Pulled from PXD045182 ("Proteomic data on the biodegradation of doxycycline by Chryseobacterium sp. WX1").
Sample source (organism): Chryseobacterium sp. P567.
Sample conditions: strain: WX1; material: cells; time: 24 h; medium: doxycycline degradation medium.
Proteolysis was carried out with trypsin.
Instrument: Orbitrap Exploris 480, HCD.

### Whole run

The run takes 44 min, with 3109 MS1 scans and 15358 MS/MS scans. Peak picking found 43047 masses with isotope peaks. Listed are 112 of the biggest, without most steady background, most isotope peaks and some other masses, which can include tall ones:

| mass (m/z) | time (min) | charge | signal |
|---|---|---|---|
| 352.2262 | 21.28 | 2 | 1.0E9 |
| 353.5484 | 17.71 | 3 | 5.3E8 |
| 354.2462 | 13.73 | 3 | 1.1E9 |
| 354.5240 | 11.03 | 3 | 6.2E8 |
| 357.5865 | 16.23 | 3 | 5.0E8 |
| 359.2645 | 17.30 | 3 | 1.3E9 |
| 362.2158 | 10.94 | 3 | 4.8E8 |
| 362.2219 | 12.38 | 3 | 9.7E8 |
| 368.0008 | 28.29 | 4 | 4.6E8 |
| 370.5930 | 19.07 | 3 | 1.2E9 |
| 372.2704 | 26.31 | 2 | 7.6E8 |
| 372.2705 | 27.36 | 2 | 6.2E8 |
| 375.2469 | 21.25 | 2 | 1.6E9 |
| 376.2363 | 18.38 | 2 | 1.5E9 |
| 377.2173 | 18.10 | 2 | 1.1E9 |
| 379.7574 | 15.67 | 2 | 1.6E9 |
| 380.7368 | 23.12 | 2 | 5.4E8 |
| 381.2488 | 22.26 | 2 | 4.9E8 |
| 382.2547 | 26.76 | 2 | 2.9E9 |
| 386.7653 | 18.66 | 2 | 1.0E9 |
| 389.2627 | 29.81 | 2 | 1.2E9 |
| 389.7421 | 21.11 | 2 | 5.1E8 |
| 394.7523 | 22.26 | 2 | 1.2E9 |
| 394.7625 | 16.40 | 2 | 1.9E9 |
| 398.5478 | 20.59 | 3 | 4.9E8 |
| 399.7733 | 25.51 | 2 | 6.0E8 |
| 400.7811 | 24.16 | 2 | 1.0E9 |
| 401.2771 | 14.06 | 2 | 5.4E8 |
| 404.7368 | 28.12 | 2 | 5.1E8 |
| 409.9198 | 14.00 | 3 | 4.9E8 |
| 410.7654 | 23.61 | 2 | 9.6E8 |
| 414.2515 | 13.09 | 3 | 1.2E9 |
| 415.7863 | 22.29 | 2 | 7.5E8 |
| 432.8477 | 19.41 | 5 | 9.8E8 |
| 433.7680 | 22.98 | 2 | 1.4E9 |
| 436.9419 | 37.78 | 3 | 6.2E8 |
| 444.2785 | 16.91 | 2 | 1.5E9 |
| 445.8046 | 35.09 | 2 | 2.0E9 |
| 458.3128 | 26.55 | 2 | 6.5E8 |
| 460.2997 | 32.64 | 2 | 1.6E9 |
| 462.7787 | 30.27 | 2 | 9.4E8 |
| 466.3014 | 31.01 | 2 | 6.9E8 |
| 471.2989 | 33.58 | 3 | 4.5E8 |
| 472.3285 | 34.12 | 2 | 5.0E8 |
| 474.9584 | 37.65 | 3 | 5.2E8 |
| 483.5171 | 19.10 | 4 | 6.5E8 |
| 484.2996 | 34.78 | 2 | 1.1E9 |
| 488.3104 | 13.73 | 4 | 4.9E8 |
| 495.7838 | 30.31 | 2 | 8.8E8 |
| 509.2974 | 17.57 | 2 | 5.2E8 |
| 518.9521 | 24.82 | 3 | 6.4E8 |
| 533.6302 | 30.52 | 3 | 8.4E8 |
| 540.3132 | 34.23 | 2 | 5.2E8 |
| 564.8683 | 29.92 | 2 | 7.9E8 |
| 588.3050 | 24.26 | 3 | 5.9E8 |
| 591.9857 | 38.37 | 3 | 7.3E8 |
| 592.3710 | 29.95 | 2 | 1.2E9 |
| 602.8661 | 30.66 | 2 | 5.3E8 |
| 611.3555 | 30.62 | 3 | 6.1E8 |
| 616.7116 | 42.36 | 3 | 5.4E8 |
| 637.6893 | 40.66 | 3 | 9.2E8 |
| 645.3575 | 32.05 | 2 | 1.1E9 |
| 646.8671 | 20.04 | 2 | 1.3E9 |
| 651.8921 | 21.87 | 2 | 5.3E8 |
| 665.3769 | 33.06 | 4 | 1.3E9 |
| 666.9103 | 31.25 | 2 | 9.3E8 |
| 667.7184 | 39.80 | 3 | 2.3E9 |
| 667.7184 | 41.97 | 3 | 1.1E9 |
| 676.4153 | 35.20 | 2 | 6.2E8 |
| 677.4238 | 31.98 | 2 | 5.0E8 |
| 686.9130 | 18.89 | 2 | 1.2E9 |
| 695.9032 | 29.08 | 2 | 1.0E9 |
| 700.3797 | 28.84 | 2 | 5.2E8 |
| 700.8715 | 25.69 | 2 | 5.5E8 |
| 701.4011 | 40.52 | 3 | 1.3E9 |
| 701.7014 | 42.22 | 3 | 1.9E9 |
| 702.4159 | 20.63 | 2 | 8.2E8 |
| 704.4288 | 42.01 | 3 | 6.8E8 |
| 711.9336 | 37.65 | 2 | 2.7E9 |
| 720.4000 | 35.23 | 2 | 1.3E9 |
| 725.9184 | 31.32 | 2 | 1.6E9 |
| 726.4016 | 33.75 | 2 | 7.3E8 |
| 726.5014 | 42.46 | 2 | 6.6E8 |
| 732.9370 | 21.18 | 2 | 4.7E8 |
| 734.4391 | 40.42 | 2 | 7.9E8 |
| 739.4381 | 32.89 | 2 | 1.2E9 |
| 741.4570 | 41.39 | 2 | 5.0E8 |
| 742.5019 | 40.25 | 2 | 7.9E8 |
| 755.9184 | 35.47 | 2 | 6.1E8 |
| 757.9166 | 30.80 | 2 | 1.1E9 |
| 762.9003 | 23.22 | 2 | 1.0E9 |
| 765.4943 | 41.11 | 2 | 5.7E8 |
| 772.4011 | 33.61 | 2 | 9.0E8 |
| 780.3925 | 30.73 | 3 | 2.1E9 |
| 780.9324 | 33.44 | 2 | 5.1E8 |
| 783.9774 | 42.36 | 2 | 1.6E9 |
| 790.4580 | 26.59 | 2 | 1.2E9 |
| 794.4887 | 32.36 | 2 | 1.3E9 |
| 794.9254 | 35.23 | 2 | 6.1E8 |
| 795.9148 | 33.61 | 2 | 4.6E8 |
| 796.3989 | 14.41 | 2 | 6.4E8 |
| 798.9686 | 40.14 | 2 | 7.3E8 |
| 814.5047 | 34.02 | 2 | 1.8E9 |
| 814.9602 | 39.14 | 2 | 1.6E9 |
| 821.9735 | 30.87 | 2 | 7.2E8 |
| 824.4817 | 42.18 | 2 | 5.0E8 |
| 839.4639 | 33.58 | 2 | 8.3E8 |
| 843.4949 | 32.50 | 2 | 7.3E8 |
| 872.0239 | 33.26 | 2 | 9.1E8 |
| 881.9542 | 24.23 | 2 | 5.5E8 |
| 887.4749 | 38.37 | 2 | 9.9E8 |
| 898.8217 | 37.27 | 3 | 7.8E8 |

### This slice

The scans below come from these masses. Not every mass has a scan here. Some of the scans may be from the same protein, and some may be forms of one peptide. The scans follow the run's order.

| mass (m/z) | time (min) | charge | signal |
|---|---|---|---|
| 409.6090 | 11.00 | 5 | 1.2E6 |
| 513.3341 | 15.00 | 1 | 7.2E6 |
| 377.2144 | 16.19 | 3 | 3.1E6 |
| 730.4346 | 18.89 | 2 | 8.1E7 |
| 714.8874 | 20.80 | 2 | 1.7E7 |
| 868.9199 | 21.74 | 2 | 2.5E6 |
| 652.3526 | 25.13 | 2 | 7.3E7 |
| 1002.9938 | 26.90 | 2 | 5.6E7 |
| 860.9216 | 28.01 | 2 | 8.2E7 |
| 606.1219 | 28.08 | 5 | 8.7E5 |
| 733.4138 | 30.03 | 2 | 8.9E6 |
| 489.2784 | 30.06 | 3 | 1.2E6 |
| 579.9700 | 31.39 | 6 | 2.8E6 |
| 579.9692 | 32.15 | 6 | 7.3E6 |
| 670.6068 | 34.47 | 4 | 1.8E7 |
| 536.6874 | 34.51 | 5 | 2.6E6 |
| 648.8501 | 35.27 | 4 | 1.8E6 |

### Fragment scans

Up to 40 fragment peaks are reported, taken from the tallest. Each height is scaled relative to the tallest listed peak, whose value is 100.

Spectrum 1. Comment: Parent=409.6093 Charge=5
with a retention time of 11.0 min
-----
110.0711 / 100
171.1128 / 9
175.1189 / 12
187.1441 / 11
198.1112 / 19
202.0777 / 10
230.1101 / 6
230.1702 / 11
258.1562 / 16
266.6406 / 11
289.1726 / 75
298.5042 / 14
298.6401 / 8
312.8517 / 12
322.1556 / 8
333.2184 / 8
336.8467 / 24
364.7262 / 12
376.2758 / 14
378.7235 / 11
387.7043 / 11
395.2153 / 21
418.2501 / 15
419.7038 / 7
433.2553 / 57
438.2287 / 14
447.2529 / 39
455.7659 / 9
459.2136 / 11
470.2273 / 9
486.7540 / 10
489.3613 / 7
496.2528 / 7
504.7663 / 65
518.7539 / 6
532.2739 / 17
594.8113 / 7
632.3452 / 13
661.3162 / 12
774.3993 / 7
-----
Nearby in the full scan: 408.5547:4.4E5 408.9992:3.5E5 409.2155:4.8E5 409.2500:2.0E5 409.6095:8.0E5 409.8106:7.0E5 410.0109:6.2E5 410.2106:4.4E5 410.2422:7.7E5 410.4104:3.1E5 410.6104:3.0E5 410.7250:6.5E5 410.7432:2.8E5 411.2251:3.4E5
Matches:
* [+229.1629]-LRPC[+57.0215]HDPTLEHHM[+15.9949]R | 0.99
Identified fragments:
175.12: y1
322.16: y2
459.21: y3
230.11: y3++
298.64: y4++
419.70: y6++
470.23: y7++
518.75: y8++
378.72: b4++
447.25: b5++
298.50: b5+++
504.77: b6++
336.85: b6+++
258.16: y2-CH4SO
395.22: y3-CH4SO
198.11: y3-CH4SO++
532.27: y4-CH4SO
266.64: y4-CH4SO++
661.32: y5-CH4SO
774.40: y6-CH4SO
387.70: y6-CH4SO++
438.23: y7-CH4SO++
486.75: y8-CH4SO++
496.25: b6-NH3++
594.81: b8-H2O++
110.07: imm(H)
230.17: intact tag

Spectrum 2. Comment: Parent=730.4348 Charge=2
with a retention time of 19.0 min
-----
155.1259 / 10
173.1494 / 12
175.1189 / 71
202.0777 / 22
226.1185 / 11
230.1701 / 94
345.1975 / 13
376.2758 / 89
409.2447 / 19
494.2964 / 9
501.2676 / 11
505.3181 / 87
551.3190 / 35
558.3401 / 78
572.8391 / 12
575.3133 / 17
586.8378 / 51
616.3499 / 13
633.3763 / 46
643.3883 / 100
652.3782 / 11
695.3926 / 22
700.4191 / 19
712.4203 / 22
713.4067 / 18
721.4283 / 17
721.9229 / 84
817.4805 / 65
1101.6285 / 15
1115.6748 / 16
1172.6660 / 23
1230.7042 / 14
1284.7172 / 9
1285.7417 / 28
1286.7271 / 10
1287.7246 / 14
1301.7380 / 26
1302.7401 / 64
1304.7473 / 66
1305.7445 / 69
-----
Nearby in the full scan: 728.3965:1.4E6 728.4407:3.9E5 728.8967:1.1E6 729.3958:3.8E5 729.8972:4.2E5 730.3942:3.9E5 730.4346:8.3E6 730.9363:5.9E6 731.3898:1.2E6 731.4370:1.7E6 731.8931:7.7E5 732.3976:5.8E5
Matches:
* [+229.1629]-DK[+229.1629]DVANAIR | 0.98
Identified fragments:
175.12: y1
643.39: y6
1115.67: y8
558.34: y8++
345.20: b1
817.48: b3
494.30: b5++
1101.63: b6
551.32: b6++
1172.67: b7
586.84: b7++
1285.74: b8
721.43: precursor-H2O++
721.92: precursor-NH3++
230.17: intact tag

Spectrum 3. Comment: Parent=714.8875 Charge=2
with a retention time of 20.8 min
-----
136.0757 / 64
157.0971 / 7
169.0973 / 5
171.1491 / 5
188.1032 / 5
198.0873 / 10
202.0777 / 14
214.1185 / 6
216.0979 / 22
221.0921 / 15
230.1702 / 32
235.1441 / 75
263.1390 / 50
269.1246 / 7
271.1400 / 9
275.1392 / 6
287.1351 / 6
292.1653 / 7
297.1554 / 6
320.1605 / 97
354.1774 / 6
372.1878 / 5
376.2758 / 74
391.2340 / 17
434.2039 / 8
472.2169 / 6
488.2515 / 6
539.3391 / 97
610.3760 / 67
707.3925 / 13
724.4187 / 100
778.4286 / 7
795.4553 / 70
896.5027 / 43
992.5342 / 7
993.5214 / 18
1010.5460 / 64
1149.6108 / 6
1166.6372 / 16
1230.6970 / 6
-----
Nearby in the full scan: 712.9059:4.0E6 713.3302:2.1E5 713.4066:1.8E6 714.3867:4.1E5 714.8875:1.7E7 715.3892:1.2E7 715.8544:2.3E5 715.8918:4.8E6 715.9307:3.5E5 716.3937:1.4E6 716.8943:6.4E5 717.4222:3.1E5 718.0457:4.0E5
Matches:
* VYGVNTANAYK[+229.1629] | 0.99
Identified fragments:
376.28: y1
539.34: y2
610.38: y3
724.42: y4
795.46: y5
896.50: y6
1010.55: y7
1166.64: y9
263.14: b2
320.16: b3
707.39: y4-NH3
778.43: y5-NH3
992.53: y7-H2O
993.52: y7-NH3
1149.61: y9-NH3
235.14: a2
292.17: a3
157.10: int. GV
188.10: int. NT-CO
198.09: int. NT-H2O
214.12: int. VN
216.10: int. NT
221.09: int. YG
269.12: int. NTA-H2O
271.14: int. GVN
287.14: int. NTA
372.19: int. GVNT
434.20: int. YGVN
136.08: imm(Y)
230.17: intact tag

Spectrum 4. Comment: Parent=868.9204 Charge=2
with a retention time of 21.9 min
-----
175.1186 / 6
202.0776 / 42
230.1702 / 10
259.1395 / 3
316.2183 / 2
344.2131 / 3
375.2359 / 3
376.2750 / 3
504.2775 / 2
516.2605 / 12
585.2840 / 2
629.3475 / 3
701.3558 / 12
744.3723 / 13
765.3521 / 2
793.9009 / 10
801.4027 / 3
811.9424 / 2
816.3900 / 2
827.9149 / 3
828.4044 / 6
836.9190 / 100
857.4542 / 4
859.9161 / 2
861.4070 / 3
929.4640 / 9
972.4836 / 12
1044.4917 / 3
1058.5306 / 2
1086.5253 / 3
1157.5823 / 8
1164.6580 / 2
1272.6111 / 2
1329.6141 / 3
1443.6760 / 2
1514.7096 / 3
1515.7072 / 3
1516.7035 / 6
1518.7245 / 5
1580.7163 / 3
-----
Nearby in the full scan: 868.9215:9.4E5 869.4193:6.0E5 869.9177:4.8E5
Matches:
* [+229.1629]-NGDIDIDNM[+15.9949]EVTR | 0.99
Identified fragments:
175.12: y1
375.24: y3
504.28: y4
765.35: y6
344.21: b1
516.26: b3
629.35: b4
744.37: b5
857.45: b6
972.48: b7
1086.53: b8
259.14: y2-NH3
701.36: y6-CH4SO
816.39: y7-CH4SO
929.46: y8-CH4SO
1044.49: y9-CH4SO
1157.58: y10-CH4SO
1272.61: y11-CH4SO
1443.68: b11-H2O
316.22: a1
1058.53: a8
836.92: precursor-CH4SO++
859.92: precursor-H2O++
230.17: intact tag

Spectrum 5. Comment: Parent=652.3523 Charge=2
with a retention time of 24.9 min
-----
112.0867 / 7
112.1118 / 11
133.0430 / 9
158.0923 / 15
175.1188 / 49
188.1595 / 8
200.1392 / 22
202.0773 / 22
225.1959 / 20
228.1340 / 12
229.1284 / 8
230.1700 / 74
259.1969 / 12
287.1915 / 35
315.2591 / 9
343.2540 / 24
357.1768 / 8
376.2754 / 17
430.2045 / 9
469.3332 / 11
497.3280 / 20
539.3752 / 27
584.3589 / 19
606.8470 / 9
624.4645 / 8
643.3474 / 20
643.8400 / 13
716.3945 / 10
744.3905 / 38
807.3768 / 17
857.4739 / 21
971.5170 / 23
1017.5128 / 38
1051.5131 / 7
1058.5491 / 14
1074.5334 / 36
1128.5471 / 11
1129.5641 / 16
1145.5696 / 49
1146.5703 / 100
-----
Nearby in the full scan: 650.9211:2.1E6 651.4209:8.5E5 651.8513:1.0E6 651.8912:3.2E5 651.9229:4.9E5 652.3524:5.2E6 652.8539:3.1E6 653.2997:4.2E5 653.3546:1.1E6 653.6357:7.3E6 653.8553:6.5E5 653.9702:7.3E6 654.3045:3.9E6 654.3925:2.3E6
Matches:
* [+229.1629]-GPLSC[+57.0215]LNSAR | 0.99
Identified fragments:
175.12: y1
807.38: y7
1017.51: y9
287.19: b1
497.33: b3
584.36: b4
744.39: b5
857.47: b6
971.52: b7
1058.55: b8
158.09: y1-NH3
229.13: y2-NH3
430.20: y4-NH3
259.20: a1
469.33: a3
716.39: a5
643.35: precursor-H2O++
643.84: precursor-NH3++
200.14: int. LN-CO
228.13: int. LN
112.09: imm(R-NH3)
133.04: imm(C(cam))
230.17: intact tag

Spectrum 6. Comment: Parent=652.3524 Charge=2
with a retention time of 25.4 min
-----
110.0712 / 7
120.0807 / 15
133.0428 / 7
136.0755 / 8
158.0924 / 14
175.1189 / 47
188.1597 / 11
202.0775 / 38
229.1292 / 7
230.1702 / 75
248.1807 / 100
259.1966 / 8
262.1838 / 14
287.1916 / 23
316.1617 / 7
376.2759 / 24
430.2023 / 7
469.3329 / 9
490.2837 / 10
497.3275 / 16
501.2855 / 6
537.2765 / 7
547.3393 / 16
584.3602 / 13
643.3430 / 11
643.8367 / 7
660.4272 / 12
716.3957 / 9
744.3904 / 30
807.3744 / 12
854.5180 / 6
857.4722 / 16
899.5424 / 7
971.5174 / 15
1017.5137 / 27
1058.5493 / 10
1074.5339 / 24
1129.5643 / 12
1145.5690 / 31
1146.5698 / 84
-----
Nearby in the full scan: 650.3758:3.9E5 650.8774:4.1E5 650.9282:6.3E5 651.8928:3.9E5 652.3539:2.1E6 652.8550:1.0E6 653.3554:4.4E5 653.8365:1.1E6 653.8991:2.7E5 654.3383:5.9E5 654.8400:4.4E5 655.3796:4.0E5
Same precursor as scan 5. The peaks in common include scan 5's b4, b5, b6, b7, b8, y1, y7 and y9.
Matches:
* [+229.1629]-GPLSC[+57.0215]LNSAR | 0.99
Identified fragments:
175.12: y1
807.37: y7
1017.51: y9
287.19: b1
497.33: b3
584.36: b4
744.39: b5
857.47: b6
971.52: b7
1058.55: b8
158.09: y1-NH3
229.13: y2-NH3
316.16: y3-NH3
430.20: y4-NH3
259.20: a1
469.33: a3
716.40: a5
643.34: precursor-H2O++
643.84: precursor-NH3++
133.04: imm(C(cam))
230.17: intact tag

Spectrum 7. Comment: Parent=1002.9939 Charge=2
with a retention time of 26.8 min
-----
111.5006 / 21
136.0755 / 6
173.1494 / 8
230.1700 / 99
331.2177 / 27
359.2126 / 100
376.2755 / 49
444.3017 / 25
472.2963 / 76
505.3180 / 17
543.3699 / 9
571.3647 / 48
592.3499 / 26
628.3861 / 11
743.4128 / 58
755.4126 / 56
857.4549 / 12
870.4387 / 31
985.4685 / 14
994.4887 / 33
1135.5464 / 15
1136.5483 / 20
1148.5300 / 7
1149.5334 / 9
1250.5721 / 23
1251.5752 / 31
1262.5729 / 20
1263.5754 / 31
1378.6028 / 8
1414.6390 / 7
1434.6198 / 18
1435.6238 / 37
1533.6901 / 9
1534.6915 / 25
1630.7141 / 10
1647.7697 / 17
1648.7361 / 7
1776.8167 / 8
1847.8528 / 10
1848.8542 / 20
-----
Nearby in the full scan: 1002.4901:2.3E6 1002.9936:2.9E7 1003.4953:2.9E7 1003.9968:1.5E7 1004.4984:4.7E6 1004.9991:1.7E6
Matches:
* [+229.1629]-EIVGDNYDDYSEK[+229.1629] | 0.99
Identified fragments:
376.28: y1
505.32: y2
592.35: y3
755.41: y4
870.44: y5
985.47: y6
1148.53: y7
1262.57: y8
1434.62: y10
1533.69: y11
359.21: b1
472.30: b2
571.36: b3
628.39: b4
743.41: b5
857.45: b6
1135.55: b8
1250.57: b9
331.22: a1
444.30: a2
543.37: a3
994.49: precursor-NH3++
136.08: imm(Y)
230.17: intact tag
1136.55: b8 13C
1149.53: y7 13C
1251.58: b9 13C
1263.58: y8 13C

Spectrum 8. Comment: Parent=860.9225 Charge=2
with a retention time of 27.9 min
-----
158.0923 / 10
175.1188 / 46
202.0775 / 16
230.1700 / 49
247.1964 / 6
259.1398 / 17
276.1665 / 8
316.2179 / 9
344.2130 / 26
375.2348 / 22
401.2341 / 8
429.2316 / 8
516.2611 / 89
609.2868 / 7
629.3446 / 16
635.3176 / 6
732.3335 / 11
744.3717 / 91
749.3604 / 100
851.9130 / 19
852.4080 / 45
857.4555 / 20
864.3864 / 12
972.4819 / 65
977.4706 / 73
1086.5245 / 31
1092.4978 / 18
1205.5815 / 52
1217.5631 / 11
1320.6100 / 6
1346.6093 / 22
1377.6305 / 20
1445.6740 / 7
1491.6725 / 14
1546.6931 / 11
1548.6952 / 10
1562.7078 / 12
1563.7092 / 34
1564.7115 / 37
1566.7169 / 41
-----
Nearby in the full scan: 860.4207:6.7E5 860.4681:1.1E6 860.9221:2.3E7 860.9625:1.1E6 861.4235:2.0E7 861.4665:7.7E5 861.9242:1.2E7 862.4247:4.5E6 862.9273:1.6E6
Relative to scan 4, the neutral mass is about 16.00 Da lighter. Recurring here: that scan's b3, b4, b5, b6, b7, b8, y1 and y3. Moved by the same mass: scan 4's y6 to 749.36.
Matches:
* [+229.1629]-NGDIDIDNMEVTR | 0.99
Identified fragments:
175.12: y1
276.17: y2
375.23: y3
635.32: y5
749.36: y6
864.39: y7
977.47: y8
1092.50: y9
1205.58: y10
1320.61: y11
1377.63: y12
344.21: b1
401.23: b2
516.26: b3
629.34: b4
744.37: b5
857.46: b6
972.48: b7
1086.52: b8
1217.56: b9
1346.61: b10
1445.67: b11
158.09: y1-NH3
259.14: y2-NH3
732.33: y6-NH3
316.22: a1
851.91: precursor-H2O++
852.41: precursor-NH3++
230.17: intact tag

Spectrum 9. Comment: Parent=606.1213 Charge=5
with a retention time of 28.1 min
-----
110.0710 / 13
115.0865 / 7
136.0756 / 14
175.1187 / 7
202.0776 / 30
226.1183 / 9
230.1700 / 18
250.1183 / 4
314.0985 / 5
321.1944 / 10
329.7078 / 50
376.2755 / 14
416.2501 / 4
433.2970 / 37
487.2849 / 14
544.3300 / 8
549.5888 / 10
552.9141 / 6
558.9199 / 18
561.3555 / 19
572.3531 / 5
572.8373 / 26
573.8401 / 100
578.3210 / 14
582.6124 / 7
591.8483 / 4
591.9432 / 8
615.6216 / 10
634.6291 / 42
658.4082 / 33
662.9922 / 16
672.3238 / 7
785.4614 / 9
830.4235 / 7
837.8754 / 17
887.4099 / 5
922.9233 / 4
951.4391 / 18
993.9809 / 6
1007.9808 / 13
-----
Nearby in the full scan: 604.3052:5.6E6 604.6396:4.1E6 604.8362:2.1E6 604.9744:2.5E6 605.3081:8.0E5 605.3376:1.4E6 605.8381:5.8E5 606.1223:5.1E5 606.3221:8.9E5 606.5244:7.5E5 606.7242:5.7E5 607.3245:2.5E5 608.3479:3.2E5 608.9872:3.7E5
Matches:
* [+229.1629]-NHYEGPDAEHGTHVAGIIAGLPQGK[+229.1629] | 0.90
Identified fragments:
376.28: y1
433.30: y2
561.36: y3
658.41: y4
329.71: y4++
837.88: b13++
558.92: b13+++
887.41: b14++
591.94: b14+++
922.92: b15++
615.62: b15+++
951.44: b16++
634.63: b16+++
1007.98: b17++
672.32: b17+++
544.33: y3-NH3
321.19: y4-NH3++
226.12: int. PQ
110.07: imm(H)
136.08: imm(Y)
230.17: intact tag

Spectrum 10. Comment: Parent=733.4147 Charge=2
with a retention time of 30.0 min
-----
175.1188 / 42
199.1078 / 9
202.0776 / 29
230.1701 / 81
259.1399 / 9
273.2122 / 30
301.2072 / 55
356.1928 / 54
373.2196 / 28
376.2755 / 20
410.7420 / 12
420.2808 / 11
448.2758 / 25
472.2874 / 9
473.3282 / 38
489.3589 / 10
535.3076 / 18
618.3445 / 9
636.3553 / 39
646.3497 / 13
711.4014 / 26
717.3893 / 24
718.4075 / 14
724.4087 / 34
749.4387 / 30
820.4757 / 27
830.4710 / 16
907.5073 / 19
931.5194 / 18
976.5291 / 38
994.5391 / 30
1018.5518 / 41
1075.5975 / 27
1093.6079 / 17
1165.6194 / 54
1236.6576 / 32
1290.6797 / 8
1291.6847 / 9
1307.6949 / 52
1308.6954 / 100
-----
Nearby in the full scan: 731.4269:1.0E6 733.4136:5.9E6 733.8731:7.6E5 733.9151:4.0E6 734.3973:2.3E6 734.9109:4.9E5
Matches:
* [+229.1629]-AFSTIASSVPTR | 0.99
Identified fragments:
175.12: y1
373.22: y3
472.29: y4
646.35: y6
717.39: y7
830.47: y8
931.52: y9
1018.55: y10
1165.62: y11
301.21: b1
448.28: b2
535.31: b3
636.36: b4
749.44: b5
820.48: b6
907.51: b7
994.54: b8
1093.61: b9
259.14: y2-NH3
356.19: y3-NH3
618.34: b4-H2O
976.53: b8-H2O
1075.60: b9-H2O
273.21: a1
420.28: a2
724.41: precursor-H2O++
199.11: int. PT
230.17: intact tag

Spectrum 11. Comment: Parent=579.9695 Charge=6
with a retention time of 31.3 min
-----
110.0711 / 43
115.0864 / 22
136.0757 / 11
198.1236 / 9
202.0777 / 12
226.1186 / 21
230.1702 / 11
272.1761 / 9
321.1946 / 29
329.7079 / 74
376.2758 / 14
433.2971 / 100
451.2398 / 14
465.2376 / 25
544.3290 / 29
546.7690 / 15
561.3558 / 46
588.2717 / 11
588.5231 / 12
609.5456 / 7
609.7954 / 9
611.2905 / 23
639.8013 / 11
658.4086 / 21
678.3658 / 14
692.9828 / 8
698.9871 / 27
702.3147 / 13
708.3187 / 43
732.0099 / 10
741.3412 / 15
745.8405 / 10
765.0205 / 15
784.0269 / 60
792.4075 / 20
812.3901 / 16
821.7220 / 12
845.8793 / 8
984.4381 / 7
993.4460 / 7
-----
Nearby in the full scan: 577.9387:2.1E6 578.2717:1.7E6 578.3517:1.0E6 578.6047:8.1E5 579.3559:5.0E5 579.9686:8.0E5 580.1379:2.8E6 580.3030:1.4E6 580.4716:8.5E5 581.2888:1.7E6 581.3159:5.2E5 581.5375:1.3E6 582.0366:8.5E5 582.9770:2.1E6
Against scan 9, this peptide measures about 448.20 Da heavier. Recurring here: scan 9's y1, y2, y3, y4 and y4++. Moved by the same mass, divided by the ion's charge: scan 9's b13+++ to 708.32 (b17+++ here), b14+++ to 741.34 (b18+++ here), b15+++ to 765.02 (b19+++ here), b16+++ to 784.03 (b20+++ here), b17+++ to 821.72 (b21+++ here).
Matches:
* [+229.1629]-IYGN[+0.9840]NHYEGPDAEHGTHVAGIIAGLPQGK[+229.1629] | 0.90
Identified fragments:
376.28: y1
433.30: y2
561.36: y3
658.41: y4
329.71: y4++
678.37: b4
792.41: b5
465.24: b6++
546.77: b7++
611.29: b8++
639.80: b9++
745.84: b11++
845.88: b13++
993.45: b16++
708.32: b17+++
741.34: b18+++
765.02: b19+++
784.03: b20+++
821.72: b21+++
544.33: y3-NH3
321.19: y4-NH3++
984.44: b16-H2O++
198.12: int. PQ-CO
226.12: int. PQ
110.07: imm(H)
136.08: imm(Y)
230.17: intact tag

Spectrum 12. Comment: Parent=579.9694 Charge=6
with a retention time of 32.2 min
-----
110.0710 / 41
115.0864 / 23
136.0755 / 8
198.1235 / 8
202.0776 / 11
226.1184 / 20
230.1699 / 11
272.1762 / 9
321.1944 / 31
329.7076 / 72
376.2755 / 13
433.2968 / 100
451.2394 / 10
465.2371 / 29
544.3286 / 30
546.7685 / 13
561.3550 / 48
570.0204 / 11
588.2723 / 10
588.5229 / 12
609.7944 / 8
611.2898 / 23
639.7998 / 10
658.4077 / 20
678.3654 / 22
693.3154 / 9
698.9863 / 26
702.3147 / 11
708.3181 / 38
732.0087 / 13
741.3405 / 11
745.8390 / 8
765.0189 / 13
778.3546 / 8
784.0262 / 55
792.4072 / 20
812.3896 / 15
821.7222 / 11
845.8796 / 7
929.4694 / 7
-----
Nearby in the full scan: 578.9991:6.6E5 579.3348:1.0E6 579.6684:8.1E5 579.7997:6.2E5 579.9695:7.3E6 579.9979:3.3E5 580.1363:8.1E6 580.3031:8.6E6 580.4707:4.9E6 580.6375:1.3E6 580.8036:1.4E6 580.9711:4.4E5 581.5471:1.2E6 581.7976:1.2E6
Same precursor as scan 11. Recurring here: scan 11's b19+++, b20+++, b21+++, y1, y2, y3, y4 and y4++.
Matches:
* [+229.1629]-IYGN[+0.9840]NHYEGPDAEHGTHVAGIIAGLPQGK[+229.1629] | 0.90
Identified fragments:
376.28: y1
433.30: y2
561.36: y3
658.41: y4
329.71: y4++
678.37: b4
792.41: b5
929.47: b6
465.24: b6++
546.77: b7++
611.29: b8++
639.80: b9++
745.84: b11++
845.88: b13++
708.32: b17+++
741.34: b18+++
765.02: b19+++
784.03: b20+++
821.72: b21+++
544.33: y3-NH3
321.19: y4-NH3++
198.12: int. PQ-CO
226.12: int. PQ
110.07: imm(H)
136.08: imm(Y)
230.17: intact tag

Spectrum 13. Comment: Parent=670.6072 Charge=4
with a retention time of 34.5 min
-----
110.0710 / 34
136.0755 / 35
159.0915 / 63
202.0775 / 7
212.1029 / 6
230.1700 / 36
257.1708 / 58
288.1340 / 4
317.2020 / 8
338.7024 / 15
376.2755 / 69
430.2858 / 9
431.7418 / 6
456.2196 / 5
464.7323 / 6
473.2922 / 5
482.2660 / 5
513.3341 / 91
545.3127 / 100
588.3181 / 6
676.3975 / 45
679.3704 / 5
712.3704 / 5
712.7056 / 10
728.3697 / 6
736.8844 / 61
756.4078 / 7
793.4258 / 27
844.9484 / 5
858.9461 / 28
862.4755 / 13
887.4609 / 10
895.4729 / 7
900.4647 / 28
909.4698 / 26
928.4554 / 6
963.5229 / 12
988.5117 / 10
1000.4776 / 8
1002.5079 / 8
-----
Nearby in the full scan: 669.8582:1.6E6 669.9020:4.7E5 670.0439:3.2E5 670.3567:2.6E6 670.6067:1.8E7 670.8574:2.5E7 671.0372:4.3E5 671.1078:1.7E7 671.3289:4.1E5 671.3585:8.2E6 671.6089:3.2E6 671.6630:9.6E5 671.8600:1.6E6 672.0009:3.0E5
Matches:
* [+229.1629]-SIDPNEDK[+229.1629]DLMTWYHK[+229.1629] | 0.99
Identified fragments:
376.28: y1
513.33: y2
257.17: y2++
676.40: y3
338.70: y3++
862.48: y4
431.74: y4++
963.52: y5
482.27: y5++
712.37: y13+++
317.20: b1
430.29: b2
545.31: b3
756.41: b5
1000.48: b7
679.37: b8++
736.88: b9++
793.43: b10++
858.95: b11++
909.47: b12++
1002.51: b13++
728.37: b9-NH3++
900.46: b12-H2O++
212.10: int. PN
288.13: int. TW
473.29: int. DK[+229.1629]
588.32: int. DK[+229.1629]D
928.46: int. PNEDK[+229.1629]D
110.07: imm(H)
136.08: imm(Y)
159.09: imm(W)
230.17: intact tag
712.71: y13+++ 13C

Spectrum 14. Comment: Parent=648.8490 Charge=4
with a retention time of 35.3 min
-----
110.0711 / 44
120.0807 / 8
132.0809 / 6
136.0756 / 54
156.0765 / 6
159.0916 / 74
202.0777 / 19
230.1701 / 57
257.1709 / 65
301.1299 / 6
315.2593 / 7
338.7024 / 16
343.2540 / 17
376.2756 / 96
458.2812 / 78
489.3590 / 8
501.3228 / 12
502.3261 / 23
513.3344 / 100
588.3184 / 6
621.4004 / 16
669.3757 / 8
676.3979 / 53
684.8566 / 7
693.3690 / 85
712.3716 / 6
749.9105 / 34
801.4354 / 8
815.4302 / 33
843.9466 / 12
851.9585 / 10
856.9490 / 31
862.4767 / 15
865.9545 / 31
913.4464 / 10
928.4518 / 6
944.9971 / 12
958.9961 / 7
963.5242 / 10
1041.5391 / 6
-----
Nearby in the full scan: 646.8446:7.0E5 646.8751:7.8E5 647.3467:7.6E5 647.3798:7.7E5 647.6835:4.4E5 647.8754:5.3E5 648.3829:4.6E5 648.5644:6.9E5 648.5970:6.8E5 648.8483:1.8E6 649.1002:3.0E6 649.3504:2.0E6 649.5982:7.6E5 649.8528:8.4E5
Against scan 13, the neutral mass is about 87.03 Da lighter. Shared peaks include scan 13's y1, y2, y2++, y3, y3++, y4, y5 and y13+++. Shifted by that mass, divided by the ion's charge: that scan's b2 to 343.25 (b1 here), b3 to 458.28 (b2 here), b5 to 669.38 (b4 here), b7 to 913.45 (b6 here), b9++ to 693.37 (b8++ here).
Matches:
* [+229.1629]-IDPNEDK[+229.1629]DLMTWYHK[+229.1629] | 0.99
Identified fragments:
376.28: y1
513.33: y2
257.17: y2++
676.40: y3
338.70: y3++
862.48: y4
963.52: y5
712.37: y13+++
343.25: b1
458.28: b2
669.38: b4
913.45: b6
693.37: b8++
749.91: b9++
815.43: b10++
865.95: b11++
959.00: b12++
684.86: b8-NH3++
856.95: b11-H2O++
315.26: a1
301.13: int. YH
588.32: int. DK[+229.1629]D
928.45: int. PNEDK[+229.1629]D
110.07: imm(H)
136.08: imm(Y)
159.09: imm(W)
230.17: intact tag

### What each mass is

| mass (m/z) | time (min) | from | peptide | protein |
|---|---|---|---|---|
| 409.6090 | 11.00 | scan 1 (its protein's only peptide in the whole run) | [+229.1629]-LRPC[+57.0215]HDPTLEHHM[+15.9949]R | Phosphatase PAP2 family protein (A0A411DM35) (rests on one peptide) |
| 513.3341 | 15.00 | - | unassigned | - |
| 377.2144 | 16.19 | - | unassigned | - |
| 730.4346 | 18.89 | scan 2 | [+229.1629]-DK[+229.1629]DVANAIR | Peptidase S8 (A0A411DQV9) |
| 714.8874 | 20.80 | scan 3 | VYGVNTANAYK[+229.1629] | Peptidase S8 (A0A411DQV9) |
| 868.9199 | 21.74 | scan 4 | [+229.1629]-NGDIDIDNM[+15.9949]EVTR | a variant or close relative of Peptidase S8 (A0A411DQV9) |
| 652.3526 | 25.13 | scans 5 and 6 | [+229.1629]-GPLSC[+57.0215]LNSAR | glutaryl-CoA dehydrogenase (ETF) (A0A411DTB2) |
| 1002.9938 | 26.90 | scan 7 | [+229.1629]-EIVGDNYDDYSEK[+229.1629] | Peptidase S8 (A0A411DQV9) |
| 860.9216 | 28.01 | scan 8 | [+229.1629]-NGDIDIDNMEVTR | a variant or close relative of Peptidase S8 (A0A411DQV9) |
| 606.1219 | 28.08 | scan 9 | [+229.1629]-NHYEGPDAEHGTHVAGIIAGLPQGK[+229.1629] | Peptidase S8 (A0A411DQV9) |
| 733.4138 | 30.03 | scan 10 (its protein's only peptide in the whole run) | [+229.1629]-AFSTIASSVPTR | Acyltransferase domain-containing protein (A0A411DKL9) (rests on one peptide) |
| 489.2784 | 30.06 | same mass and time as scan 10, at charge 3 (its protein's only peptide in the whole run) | [+229.1629]-AFSTIASSVPTR | Acyltransferase domain-containing protein (A0A411DKL9) (rests on one peptide) |
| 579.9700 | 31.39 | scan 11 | [+229.1629]-IYGN[+0.9840]NHYEGPDAEHGTHVAGIIAGLPQGK[+229.1629] | Peptidase S8 (A0A411DQV9) |
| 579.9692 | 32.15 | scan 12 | [+229.1629]-IYGN[+0.9840]NHYEGPDAEHGTHVAGIIAGLPQGK[+229.1629] | Peptidase S8 (A0A411DQV9) |
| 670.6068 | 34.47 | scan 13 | [+229.1629]-SIDPNEDK[+229.1629]DLMTWYHK[+229.1629] | Peptidase S8 (A0A411DQV9) |
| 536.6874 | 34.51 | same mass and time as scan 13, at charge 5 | [+229.1629]-SIDPNEDK[+229.1629]DLMTWYHK[+229.1629] | Peptidase S8 (A0A411DQV9) |
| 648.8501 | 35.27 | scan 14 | [+229.1629]-IDPNEDK[+229.1629]DLMTWYHK[+229.1629] | Peptidase S8 (A0A411DQV9) |

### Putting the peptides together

- Scans 2, 3, 4, 7, 8, 9, 11, 12, 13 and 14: 8 peptides of Peptidase S8 (EU348_16830, A0A411DQV9, Chryseobacterium indologenes) or of its close relatives.